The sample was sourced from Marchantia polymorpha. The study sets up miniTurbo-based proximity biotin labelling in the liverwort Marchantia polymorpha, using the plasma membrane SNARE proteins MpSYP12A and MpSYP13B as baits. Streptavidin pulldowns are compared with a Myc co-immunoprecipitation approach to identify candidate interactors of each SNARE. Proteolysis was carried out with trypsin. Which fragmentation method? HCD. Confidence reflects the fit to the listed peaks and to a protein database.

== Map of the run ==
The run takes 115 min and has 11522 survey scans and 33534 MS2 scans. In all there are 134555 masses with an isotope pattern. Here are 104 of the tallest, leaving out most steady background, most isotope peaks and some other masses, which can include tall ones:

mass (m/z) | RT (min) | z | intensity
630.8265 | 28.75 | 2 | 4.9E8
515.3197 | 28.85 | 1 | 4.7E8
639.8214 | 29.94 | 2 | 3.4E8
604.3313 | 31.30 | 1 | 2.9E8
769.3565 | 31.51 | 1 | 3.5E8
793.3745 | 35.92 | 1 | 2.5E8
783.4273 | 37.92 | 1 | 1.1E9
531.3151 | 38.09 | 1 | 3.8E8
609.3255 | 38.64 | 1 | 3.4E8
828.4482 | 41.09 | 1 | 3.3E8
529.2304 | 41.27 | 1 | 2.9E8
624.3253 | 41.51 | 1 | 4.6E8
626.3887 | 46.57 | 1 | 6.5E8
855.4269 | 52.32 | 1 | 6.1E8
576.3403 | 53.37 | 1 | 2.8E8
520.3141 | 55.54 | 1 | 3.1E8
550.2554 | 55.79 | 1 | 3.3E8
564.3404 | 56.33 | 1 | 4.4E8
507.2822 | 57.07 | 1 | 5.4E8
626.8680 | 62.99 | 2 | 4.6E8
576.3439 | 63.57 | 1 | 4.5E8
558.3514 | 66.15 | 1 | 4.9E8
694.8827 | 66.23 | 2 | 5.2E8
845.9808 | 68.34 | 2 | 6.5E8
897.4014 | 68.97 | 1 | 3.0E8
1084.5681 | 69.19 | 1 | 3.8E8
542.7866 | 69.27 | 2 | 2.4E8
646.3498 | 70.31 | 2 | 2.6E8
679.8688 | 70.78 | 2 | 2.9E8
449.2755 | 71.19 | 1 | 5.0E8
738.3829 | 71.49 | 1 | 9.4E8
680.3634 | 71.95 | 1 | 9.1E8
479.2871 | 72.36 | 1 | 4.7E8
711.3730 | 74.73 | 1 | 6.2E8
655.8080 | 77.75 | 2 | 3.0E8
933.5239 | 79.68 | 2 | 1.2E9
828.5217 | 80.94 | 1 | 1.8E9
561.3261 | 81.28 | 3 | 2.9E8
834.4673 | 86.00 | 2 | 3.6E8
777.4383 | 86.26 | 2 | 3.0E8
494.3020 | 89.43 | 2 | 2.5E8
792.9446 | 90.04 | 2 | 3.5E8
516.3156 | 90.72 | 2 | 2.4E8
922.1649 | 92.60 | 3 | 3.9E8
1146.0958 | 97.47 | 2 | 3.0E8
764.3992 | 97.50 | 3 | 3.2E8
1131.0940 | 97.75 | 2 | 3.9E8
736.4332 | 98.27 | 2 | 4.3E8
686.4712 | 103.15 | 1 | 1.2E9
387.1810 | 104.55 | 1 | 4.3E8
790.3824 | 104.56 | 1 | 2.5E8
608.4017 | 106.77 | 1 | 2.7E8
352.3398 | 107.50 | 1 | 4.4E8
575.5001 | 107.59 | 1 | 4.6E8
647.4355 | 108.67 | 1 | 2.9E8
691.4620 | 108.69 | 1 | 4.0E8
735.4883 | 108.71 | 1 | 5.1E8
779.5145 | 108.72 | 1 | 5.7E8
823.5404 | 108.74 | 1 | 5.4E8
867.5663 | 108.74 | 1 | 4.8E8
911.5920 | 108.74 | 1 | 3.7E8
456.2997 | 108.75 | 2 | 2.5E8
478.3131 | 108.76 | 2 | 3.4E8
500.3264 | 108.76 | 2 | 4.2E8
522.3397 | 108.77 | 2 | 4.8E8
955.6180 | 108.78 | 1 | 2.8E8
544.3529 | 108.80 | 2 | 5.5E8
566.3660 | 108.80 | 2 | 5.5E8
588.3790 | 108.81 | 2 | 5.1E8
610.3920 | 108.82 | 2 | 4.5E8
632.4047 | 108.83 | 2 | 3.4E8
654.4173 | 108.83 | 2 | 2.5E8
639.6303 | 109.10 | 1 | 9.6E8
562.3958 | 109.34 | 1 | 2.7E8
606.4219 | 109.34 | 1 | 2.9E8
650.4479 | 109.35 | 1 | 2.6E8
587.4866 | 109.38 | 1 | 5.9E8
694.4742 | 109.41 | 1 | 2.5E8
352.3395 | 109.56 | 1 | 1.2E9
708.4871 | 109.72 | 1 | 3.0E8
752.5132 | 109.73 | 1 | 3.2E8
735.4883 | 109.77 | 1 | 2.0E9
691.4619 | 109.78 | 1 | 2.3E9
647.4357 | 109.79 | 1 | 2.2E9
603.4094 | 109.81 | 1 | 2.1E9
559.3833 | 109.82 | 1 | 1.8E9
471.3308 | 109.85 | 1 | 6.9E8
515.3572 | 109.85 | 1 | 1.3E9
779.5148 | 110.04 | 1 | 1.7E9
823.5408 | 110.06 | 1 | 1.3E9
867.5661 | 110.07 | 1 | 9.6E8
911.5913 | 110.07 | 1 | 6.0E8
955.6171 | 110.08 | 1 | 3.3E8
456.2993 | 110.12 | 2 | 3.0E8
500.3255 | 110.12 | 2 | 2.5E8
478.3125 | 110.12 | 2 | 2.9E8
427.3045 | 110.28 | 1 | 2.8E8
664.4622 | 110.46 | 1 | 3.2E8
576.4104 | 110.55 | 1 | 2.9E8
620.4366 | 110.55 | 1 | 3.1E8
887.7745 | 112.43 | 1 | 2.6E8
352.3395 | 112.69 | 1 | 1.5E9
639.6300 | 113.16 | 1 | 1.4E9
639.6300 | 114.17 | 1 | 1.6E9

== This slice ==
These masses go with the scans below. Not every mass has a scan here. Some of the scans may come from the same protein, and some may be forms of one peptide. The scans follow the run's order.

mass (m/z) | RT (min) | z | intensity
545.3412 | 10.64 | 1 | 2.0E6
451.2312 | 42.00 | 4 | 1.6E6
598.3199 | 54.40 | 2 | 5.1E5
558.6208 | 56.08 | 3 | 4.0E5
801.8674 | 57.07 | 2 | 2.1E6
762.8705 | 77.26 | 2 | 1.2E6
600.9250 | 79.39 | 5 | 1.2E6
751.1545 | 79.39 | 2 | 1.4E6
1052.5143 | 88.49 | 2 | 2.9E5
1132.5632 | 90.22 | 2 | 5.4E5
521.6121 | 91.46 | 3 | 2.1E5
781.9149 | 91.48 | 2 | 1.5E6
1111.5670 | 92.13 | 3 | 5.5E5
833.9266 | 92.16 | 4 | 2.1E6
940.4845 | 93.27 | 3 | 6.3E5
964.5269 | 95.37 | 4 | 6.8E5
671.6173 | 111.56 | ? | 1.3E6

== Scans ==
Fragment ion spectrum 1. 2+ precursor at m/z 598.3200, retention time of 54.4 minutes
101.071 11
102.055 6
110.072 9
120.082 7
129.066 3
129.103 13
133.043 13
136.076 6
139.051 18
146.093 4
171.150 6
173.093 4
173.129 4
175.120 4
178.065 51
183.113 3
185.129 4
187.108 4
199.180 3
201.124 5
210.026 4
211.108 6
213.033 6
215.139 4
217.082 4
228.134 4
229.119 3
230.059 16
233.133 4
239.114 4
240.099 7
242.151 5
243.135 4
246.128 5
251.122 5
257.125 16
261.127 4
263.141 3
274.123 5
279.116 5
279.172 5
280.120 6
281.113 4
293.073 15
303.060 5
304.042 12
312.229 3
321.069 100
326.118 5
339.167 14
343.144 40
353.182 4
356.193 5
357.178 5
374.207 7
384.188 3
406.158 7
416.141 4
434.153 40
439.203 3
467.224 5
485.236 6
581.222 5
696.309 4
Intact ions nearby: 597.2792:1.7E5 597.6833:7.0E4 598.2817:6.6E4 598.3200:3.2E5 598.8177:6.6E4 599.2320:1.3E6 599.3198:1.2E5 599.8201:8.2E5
Proposed peptides: no peptide assigned

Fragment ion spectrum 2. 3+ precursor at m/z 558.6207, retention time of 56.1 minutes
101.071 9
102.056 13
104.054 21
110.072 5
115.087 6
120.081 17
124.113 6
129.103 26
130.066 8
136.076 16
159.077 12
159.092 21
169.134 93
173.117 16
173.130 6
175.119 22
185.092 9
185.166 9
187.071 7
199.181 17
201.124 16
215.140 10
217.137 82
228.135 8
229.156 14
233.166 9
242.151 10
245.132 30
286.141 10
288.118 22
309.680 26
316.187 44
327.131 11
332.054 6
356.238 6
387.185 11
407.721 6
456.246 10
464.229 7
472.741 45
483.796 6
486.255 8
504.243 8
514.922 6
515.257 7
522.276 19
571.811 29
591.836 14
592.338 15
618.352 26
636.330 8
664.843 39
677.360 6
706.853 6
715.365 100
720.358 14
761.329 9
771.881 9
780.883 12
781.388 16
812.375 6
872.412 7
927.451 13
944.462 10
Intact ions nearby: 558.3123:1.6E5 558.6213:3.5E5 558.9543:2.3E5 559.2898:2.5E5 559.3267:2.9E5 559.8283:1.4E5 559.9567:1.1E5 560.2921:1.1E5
Proposed peptides:
* LMTGEVVPNDGMVRR | very high, 99%
Source protein: ABC transporter domain-containing protein (AXG93_698s1310, A0A176VG92)
Explained peaks: 715.365 [y13++]; 217.137 [a2]; 472.741 [y8++]; 664.843 [y12++]; 245.132 [b2]; 571.811 [y10++]; 309.680 [y5++]; 618.352 [y5]; 175.119 [y1]; 288.118 [int TGE]; 104.054 [imm(M)]; 522.276 [y9++]; 781.388 [y14++ isotope]; 927.451 [y8-NH3]; 102.056 [imm(E)]; 780.883 [y14++]; 159.077 [int TG]; 327.131 [int PND]; 286.141 [int GEV]; 771.881 [y14-H2O++]; 636.330 [y11++]; 464.229 [y8-NH3++]; 187.071 [int GE]; 706.853 [y13-NH3++]

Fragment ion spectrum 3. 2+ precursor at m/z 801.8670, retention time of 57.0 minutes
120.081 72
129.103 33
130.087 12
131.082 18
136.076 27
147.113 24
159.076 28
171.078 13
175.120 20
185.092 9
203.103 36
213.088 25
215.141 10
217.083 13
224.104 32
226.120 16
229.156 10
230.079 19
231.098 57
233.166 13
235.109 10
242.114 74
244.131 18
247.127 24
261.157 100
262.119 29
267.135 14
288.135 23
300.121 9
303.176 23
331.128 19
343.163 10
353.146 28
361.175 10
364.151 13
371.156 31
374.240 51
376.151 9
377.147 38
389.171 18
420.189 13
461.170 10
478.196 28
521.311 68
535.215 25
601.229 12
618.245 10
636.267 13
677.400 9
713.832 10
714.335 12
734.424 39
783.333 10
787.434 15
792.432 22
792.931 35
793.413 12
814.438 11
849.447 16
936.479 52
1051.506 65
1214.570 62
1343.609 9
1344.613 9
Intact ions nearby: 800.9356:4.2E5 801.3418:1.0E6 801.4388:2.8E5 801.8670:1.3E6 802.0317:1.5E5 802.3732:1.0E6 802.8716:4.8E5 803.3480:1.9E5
Proposed peptides:
* ASTEYDSDGGVFLNK | very high, 99%
Source protein: Uncharacterized protein (AXG93_638s1410, A0A176W6R4)
Explained peaks: 261.157 [y2]; 242.114 [b3-H2O]; 120.081 [imm(F)]; 521.311 [y4]; 1051.506 [y10]; 1214.570 [y11]; 231.098 [int TE]; 936.479 [y9]; 374.240 [y3]; 734.424 [y7]; 203.103 [int TE-CO]; 129.103 [y1-H2O]; 371.156 [b4-H2O]; 159.076 [b2]; 136.076 [imm(Y)]; 213.088 [int TE-H2O]; 147.113 [y1]; 230.079 [int DGG]; 389.171 [b4]; 244.131 [y2-NH3]; 131.082 [a2]; 849.447 [y8]; 714.335 [y13-H2O++ isotope]; 130.087 [y1-NH3]; 713.832 [y13-H2O++]; 361.175 [a4]; 1344.613 [y12 isotope]; 1343.609 [y12]; 677.400 [y6]

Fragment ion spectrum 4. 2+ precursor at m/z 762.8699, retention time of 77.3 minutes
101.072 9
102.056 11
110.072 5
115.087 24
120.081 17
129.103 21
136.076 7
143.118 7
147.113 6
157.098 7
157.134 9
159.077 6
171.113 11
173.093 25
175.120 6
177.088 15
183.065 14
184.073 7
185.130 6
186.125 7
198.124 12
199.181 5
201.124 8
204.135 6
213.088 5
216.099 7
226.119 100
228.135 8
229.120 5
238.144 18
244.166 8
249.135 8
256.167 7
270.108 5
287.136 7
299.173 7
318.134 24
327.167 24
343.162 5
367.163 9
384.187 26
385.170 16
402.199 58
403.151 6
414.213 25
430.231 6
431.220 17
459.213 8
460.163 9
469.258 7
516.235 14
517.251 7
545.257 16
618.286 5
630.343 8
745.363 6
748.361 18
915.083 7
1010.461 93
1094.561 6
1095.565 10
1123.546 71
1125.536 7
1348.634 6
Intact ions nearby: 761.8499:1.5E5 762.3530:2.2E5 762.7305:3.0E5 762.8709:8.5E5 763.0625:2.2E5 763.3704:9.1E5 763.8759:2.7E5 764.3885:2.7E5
Proposed peptides:
* YRAEIDFDLPQTG | high, 85%
Source protein: Uncharacterized protein (AXG93_638s1410, A0A176W6R4)
Explained peaks: 1010.461 [b8]; 1123.546 [b9]; 402.199 [y4]; 384.187 [y4-H2O]; 327.167 [int PQT]; 748.361 [b6]; 120.081 [imm(F)]; 385.170 [y4-NH3]; 177.088 [y2]; 102.056 [imm(E)]; 101.072 [imm(Q)]; 136.076 [imm(Y)]; 287.136 [y3-H2O]; 159.077 [y2-H2O]

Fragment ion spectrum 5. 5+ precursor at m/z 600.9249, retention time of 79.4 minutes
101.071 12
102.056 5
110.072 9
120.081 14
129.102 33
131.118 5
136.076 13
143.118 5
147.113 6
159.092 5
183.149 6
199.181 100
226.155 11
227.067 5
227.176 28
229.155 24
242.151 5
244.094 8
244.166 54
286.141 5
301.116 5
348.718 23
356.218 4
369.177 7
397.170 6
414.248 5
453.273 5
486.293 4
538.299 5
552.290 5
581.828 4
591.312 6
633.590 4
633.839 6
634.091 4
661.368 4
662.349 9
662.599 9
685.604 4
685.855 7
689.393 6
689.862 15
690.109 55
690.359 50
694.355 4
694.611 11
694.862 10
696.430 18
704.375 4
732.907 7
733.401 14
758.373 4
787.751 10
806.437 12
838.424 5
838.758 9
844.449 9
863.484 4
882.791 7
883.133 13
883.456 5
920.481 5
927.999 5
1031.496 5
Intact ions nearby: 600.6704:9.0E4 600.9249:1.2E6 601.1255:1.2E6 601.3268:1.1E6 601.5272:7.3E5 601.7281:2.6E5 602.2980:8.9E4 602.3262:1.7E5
Proposed peptides:
* LIQDGLYSEKEIFSSKLESHPILEPK | very high, 99%
Source protein: Peroxisomal ATPase PEX6 (Mp_3g11610, A0AAF6AZR8)
Explained peaks: 199.181 [a2]; 244.166 [y2]; 129.102 [y1-H2O]; 227.176 [b2]; 348.718 [y6++]; 696.430 [y6]; 120.081 [imm(F)]; 733.401 [y19+++]; 883.133 [y23+++ isotope]; 136.076 [imm(Y)]; 101.071 [imm(Q)]; 806.437 [y14++]; 226.155 [y2-H2O]; 787.751 [y20+++]; 110.072 [imm(H)]; 844.449 [y22+++]; 244.094 [int QD]; 732.907 [y13++]; 882.791 [y23+++]; 689.393 [y12++]; 147.113 [y1]; 242.151 [int IQ]; 301.116 [int QDG]; 102.056 [imm(E)]; 286.141 [int DGL]; 453.273 [int PILE]; 486.293 [y4]; 581.828 [y10++]; 661.368 [y17+++]; 356.218 [int ILE]

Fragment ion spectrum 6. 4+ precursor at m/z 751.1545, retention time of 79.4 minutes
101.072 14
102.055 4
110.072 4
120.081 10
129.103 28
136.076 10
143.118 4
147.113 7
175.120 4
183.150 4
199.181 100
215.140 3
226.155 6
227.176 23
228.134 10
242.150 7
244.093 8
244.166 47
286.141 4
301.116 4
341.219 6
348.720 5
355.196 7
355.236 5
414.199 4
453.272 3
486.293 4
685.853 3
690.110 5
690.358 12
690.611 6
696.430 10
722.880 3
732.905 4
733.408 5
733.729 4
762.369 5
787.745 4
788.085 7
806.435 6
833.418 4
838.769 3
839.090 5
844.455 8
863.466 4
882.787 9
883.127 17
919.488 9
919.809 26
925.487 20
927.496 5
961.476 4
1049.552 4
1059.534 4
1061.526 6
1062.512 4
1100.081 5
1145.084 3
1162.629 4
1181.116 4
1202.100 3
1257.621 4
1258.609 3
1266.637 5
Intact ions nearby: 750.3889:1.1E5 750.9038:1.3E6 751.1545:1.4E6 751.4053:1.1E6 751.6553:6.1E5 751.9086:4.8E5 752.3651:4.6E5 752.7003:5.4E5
Proposed peptides:
* LIQDGLYSEKEIFSSKLESHPILEPK isolated at M+1 | very high, 99%
Source protein: Peroxisomal ATPase PEX6 (Mp_3g11610, A0AAF6AZR8)
Explained peaks: 199.181 [a2]; 244.166 [y2]; 129.103 [y1-H2O]; 919.809 [b24+++]; 227.176 [b2]; 925.487 [y24+++]; 883.127 [y23+++ isotope]; 101.072 [imm(Q)]; 696.430 [y6]; 136.076 [imm(Y)]; 120.081 [imm(F)]; 882.787 [y23+++]; 244.093 [int QD]; 844.455 [y22+++]; 242.150 [int IQ]; 788.085 [y20+++ isotope]; 355.196 [y3-H2O]; 147.113 [y1]; 226.155 [y2-H2O]; 806.435 [y14++]; 733.408 [y19+++]; 348.720 [y6++]; 355.236 [b3]; 927.496 [y16++]; 732.905 [y13++]; 102.055 [imm(E)]; 301.116 [int QDG]; 486.293 [y4]; 1181.116 [y20++]; 414.199 [int IQDG]; 787.745 [y20+++]; 110.072 [imm(H)]; 1049.552 [y9]; 1162.629 [y10]; 286.141 [int DGL]; 1258.609 [b11-H2O]; 453.272 [int PILE]

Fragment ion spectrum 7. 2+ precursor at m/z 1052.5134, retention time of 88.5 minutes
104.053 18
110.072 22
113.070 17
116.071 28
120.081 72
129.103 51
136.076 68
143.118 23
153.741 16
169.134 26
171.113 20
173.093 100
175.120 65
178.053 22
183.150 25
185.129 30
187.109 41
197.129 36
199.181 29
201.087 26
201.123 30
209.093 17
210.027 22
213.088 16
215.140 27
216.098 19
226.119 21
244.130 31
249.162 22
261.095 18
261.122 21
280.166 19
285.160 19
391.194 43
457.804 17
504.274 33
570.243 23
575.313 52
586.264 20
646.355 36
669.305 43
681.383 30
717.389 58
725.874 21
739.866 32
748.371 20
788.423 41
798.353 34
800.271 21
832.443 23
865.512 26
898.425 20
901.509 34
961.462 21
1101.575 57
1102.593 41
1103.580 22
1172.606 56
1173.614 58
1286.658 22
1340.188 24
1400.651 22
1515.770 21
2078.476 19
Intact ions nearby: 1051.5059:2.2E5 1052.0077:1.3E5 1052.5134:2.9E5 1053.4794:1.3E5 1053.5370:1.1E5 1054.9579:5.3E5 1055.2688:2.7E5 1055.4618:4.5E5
Proposed peptides:
* AEDTNGNDLAAELAAAAITDR isolated at M+2 | moderate, 75%
* AEDTNGN[+0.9840]DLAAELAAAAITDR isolated at M+1 | very low, 10%
The 1 Da shift has two readings: isotope or deamidation.
Source protein: ABC transporter domain-containing protein (AXG93_698s1310, A0A176VG92)
Explained peaks (best match): 173.093 [a2]; 175.120 [y1]; 1173.614 [y12 isotope]; 717.389 [y7]; 1101.575 [y11]; 1172.606 [y12]; 575.313 [y5]; 391.194 [y3]; 788.423 [y8]; 646.355 [y6]; 901.509 [y9]; 504.274 [y4]; 201.087 [b2]; 800.271 [b8-NH3]

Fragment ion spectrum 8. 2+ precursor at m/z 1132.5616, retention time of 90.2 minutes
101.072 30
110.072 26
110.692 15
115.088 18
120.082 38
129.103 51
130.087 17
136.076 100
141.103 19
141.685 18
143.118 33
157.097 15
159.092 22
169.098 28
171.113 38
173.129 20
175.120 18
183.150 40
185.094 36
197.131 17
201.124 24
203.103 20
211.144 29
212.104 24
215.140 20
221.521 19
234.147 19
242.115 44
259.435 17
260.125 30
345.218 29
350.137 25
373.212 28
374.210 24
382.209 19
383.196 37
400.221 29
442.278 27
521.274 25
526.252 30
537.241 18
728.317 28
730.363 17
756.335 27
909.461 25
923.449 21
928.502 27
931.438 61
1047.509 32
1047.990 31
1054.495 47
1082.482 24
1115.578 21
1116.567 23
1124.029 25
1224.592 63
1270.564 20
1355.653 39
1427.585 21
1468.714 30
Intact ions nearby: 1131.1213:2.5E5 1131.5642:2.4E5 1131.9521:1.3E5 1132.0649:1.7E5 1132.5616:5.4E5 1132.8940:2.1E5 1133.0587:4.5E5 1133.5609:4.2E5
Proposed peptides:
* LGPNGVEEIMGLGQITEYESK | high, 90%
Source protein: Malate dehydrogenase (AXG93_4905s1040, A0A176VHL4)
Explained peaks: 136.076 [imm(Y)]; 1224.592 [y11]; 129.103 [y1-H2O]; 1054.495 [y9]; 1355.653 [y12]; 171.113 [b2]; 143.118 [a2]; 1047.509 [y19++]; 526.252 [y4]; 1468.714 [y13]; 101.072 [imm(Q)]; 400.221 [int GQIT]; 756.335 [y6]; 1124.029 [prec-NH3++]; 909.461 [b9]; 521.274 [b6-NH3]; 382.209 [b4]; 234.147 [y2]; 130.087 [y1-NH3]

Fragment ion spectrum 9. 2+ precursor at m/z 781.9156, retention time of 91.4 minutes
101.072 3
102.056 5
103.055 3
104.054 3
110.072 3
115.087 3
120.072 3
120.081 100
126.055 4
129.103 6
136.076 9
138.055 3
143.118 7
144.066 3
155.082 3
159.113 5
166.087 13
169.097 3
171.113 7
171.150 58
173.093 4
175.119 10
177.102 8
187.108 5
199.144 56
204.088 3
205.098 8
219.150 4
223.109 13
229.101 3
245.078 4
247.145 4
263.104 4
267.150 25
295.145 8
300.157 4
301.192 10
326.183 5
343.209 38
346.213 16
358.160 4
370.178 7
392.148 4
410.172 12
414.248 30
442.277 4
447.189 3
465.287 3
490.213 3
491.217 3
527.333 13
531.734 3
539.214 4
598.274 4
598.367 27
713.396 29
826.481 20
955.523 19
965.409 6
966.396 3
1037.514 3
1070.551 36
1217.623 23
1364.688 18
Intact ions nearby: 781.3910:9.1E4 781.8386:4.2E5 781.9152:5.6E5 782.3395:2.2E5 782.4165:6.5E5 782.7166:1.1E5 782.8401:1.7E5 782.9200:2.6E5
Proposed peptides:
* VVFFDELDALAPAR | very high, 99%
Source protein: Peroxisomal ATPase PEX6 (Mp_3g11610, A0AAF6AZR8)
Explained peaks: 120.081 [imm(F)]; 171.150 [a2]; 199.144 [b2]; 343.209 [y3]; 1070.551 [y10]; 414.248 [y4]; 713.396 [y7]; 598.367 [y6]; 267.150 [int FF-CO]; 1217.623 [y11]; 826.481 [y8]; 955.523 [y9]; 1364.688 [y12]; 346.213 [b3]; 527.333 [y5]; 410.172 [int FFD]; 175.119 [y1]; 295.145 [int FF]; 326.183 [y3-NH3]; 102.056 [imm(E)]; 539.214 [int FFDE]; 219.150 [int VF-CO]; 263.104 [int FD]; 247.145 [int VF]; 300.157 [int LDA]; 392.148 [int FDE]; 358.160 [int DEL]; 245.078 [int DE]; 169.097 [int AP]

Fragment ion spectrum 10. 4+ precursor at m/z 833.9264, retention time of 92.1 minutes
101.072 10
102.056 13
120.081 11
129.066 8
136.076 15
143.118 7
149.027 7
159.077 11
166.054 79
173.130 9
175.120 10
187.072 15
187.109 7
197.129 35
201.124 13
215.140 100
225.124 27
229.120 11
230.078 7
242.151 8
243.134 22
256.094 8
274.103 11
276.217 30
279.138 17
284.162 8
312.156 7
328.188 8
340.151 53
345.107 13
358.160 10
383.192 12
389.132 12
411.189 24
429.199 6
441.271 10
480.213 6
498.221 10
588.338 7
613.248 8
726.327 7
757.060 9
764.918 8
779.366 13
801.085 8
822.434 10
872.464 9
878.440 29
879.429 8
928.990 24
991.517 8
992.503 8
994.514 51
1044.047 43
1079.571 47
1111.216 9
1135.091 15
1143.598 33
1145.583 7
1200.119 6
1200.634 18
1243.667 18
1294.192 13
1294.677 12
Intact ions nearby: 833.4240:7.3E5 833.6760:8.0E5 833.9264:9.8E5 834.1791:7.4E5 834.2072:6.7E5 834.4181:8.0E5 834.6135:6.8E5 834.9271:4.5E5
Proposed peptides:
* EIDASDLTSLQAVMNVDEERLVLEKEVER isolated at M+2 | very high, 99%
Source protein: ABC transporter domain-containing protein (AXG93_698s1310, A0A176VG92)
Explained peaks: 215.140 [a2]; 340.151 [b3-H2O]; 994.514 [y16++]; 1079.571 [y18++]; 1044.047 [y17++]; 1143.598 [y19++]; 225.124 [b2-H2O]; 928.990 [y15++]; 411.189 [b4-H2O]; 243.134 [b2]; 1243.667 [y21++]; 1135.091 [y19-NH3++]; 187.072 [int DA]; 201.124 [int SL]; 1294.192 [y22++]; 102.056 [a1]; 389.132 [int DASD]; 274.103 [int DAS]; 229.120 [int ID]; 159.077 [int AS]; 358.160 [b3]; 175.120 [y1]; 101.072 [imm(Q)]; 822.434 [y13++]; 498.221 [b5-H2O]; 173.130 [int SL-CO]; 256.094 [int DAS-H2O]; 613.248 [b6-H2O]; 764.918 [y12++]; 242.151 [int LQ]; 726.327 [b7-H2O]; 429.199 [b4]; 1200.119 [y20++]

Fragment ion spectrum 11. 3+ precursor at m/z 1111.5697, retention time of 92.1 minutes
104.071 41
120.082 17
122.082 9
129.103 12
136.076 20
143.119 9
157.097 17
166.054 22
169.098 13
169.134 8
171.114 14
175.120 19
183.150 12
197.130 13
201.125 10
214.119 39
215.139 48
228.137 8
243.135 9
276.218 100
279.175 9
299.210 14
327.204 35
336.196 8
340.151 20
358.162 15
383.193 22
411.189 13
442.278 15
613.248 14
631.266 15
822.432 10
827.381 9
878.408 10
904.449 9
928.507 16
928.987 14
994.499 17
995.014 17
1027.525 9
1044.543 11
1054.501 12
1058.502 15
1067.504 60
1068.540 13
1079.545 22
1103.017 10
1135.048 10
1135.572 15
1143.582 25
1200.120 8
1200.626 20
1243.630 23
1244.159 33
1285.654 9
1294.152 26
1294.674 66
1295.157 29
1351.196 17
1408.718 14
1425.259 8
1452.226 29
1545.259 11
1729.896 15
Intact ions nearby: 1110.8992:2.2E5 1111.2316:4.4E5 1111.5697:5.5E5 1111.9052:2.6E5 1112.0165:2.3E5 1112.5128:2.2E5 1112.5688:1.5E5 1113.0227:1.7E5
Proposed peptides:
* EIDASDLTSLQ[+0.9840]AVMNVDEERLVLEKEVER isolated at M+1 | low, 50%
* EIDASDLTSLQAVMNVDEERLVLEKEVER isolated at M+2 | low, 40%
The 1 Da shift has two readings: isotope or deamidation.
Source protein: ABC transporter domain-containing protein (AXG93_698s1310, A0A176VG92)
Explained peaks (best match): 1294.674 [y22++]; 215.139 [a2]; 1244.159 [y21++]; 1452.226 [y25++]; 1079.545 [y18++]; 340.151 [b3-H2O]; 1200.626 [y20++]; 175.120 [y1]; 1351.196 [y23++]; 994.499 [y16++]; 358.162 [b3]; 1135.572 [y19-NH3++]; 631.266 [b6]; 613.248 [b6-H2O]; 928.987 [y15++]; 1408.718 [y24++]; 411.189 [b4-H2O]; 1545.259 [y27++]; 822.432 [y13++]; 243.135 [b2]; 1285.654 [y22-H2O++]; 827.381 [b8-H2O]

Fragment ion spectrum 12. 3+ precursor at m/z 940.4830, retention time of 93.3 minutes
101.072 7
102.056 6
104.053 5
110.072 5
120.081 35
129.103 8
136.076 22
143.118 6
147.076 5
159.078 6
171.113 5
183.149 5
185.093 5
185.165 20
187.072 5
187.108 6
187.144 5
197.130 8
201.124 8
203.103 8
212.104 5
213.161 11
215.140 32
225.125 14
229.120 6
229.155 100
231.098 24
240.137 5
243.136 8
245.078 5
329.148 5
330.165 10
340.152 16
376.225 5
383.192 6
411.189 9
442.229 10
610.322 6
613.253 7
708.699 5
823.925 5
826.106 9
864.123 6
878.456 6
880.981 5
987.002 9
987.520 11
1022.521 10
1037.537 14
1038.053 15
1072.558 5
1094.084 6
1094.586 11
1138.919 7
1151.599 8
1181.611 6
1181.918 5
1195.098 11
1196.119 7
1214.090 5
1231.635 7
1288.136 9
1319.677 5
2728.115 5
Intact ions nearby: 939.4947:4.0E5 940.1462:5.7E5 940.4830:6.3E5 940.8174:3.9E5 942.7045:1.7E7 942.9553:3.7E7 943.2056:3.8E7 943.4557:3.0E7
Proposed peptides:
* EIDASDLTSLQAVMNVDEERLVLEK isolated at M+2 | low, 60%
Source protein: ABC transporter domain-containing protein (AXG93_698s1310, A0A176VG92), if the peptide is right
Explained peaks: 215.140 [a2]; 340.152 [b3-H2O]; 225.125 [b2-H2O]; 1037.537 [y18++]; 1195.098 [y21++]; 1094.586 [y19++ isotope]; 330.165 [a3]; 411.189 [b4-H2O]; 987.002 [y17++]; 1288.136 [y23++]; 243.136 [b2]; 1151.599 [y20++]; 129.103 [y1-H2O]; 613.253 [b6-H2O]; 101.072 [imm(Q)]; 1094.084 [y19++]; 878.456 [y15-NH3++]; 102.056 [a1]; 104.053 [imm(M)]

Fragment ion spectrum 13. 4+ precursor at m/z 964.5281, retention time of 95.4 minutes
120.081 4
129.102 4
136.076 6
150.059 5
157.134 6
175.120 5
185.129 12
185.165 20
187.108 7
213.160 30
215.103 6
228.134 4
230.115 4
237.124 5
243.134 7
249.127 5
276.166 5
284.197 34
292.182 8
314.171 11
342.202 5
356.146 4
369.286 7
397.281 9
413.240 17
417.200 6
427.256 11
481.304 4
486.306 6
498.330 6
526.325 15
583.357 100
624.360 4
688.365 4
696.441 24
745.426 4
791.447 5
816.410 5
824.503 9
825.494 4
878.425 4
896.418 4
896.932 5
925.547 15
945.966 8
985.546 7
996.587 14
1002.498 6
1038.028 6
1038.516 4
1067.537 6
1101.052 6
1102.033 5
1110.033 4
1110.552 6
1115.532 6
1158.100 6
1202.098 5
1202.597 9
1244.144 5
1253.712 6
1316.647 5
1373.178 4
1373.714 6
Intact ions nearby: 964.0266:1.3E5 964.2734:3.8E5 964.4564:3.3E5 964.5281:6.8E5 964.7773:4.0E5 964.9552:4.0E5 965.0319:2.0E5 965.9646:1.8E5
Proposed peptides:
* VLALEPSTEPFLC[+57.0215]VSHNHTALVLAGSLATQLPPLTR isolated at M+2 | high, 85%
Source protein: Peroxisomal ATPase PEX6 (Mp_3g11610, A0AAF6AZR8)
Explained peaks: 583.357 [y5]; 284.197 [b3]; 213.160 [b2]; 696.441 [y6]; 185.165 [a2]; 925.547 [y8]; 526.325 [b5]; 996.587 [y9]; 185.129 [int LA]; 314.171 [int ALE]; 427.256 [int LALE]; 824.503 [y7]; 397.281 [b4]; 292.182 [y5++]; 243.134 [int LE]; 187.108 [int VS]; 369.286 [a4]; 157.134 [int LA-CO]; 486.306 [y4]; 498.330 [a5]; 1253.712 [y12]; 276.166 [y2]; 175.120 [y1]; 120.081 [imm(F)]; 825.494 [y16++]; 230.115 [int TQ]

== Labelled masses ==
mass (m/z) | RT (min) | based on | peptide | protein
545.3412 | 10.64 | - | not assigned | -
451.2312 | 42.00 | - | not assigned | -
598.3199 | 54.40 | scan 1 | not assigned | -
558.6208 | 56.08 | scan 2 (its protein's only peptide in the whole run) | LMTGEVVPNDGMVRR | ABC transporter domain-containing protein (A0A176VG92) (rests on one peptide)
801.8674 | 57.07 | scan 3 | ASTEYDSDGGVFLNK | Uncharacterized protein (A0A176W6R4)
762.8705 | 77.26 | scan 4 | YRAEIDFDLPQTG | Uncharacterized protein (A0A176W6R4)
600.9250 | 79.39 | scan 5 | LIQDGLYSEKEIFSSKLESHPILEPK | Peroxisomal ATPase PEX6 (A0AAF6AZR8)
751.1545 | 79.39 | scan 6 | LIQDGLYSEKEIFSSKLESHPILEPK isolated at M+1 | Peroxisomal ATPase PEX6 (A0AAF6AZR8)
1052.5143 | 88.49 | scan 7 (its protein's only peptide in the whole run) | AEDTNGNDLAAELAAAAITDR isolated at M+2 (uncertain) | ABC transporter domain-containing protein (A0A176VG92) (rests on one peptide)
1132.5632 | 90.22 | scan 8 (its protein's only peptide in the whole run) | LGPNGVEEIMGLGQITEYESK | Malate dehydrogenase (A0A176VHL4) (rests on one peptide)
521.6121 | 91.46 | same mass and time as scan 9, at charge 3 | VVFFDELDALAPAR | Peroxisomal ATPase PEX6 (A0AAF6AZR8)
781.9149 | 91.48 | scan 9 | VVFFDELDALAPAR | Peroxisomal ATPase PEX6 (A0AAF6AZR8)
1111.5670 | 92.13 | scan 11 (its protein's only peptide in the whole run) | EIDASDLTSLQ[+0.9840]AVMNVDEERLVLEKEVER isolated at M+1 (uncertain) | ABC transporter domain-containing protein (A0A176VG92) (rests on one peptide)
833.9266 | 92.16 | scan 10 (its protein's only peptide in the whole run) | EIDASDLTSLQAVMNVDEERLVLEKEVER isolated at M+2 | ABC transporter domain-containing protein (A0A176VG92) (rests on one peptide)
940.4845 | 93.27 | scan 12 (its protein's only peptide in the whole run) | EIDASDLTSLQAVMNVDEERLVLEK isolated at M+2 (uncertain) | ABC transporter domain-containing protein (A0A176VG92), if the peptide is right (rests on one peptide)
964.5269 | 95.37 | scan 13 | VLALEPSTEPFLC[+57.0215]VSHNHTALVLAGSLATQLPPLTR isolated at M+2 | Peroxisomal ATPase PEX6 (A0AAF6AZR8)
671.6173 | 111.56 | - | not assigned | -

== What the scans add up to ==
- Scans 2, 7, 10 and 11: 3 peptides of ABC transporter domain-containing protein (AXG93_698s1310, A0A176VG92). These scans cover residues 143-163, 242-270 and 534-548 of its 702 residues. Scan 12 may belong here too.
- Scans 3 and 4: 2 peptides of Uncharacterized protein (AXG93_638s1410, A0A176W6R4). These scans cover residues 62-76 and 160-172 of its 350 residues.
- Scans 5, 6, 9 and 13: 3 peptides of Peroxisomal ATPase PEX6 (Mp_3g11610, A0AAF6AZR8). These scans cover residues 357-392, 665-690 and 842-855 of its 1040 residues.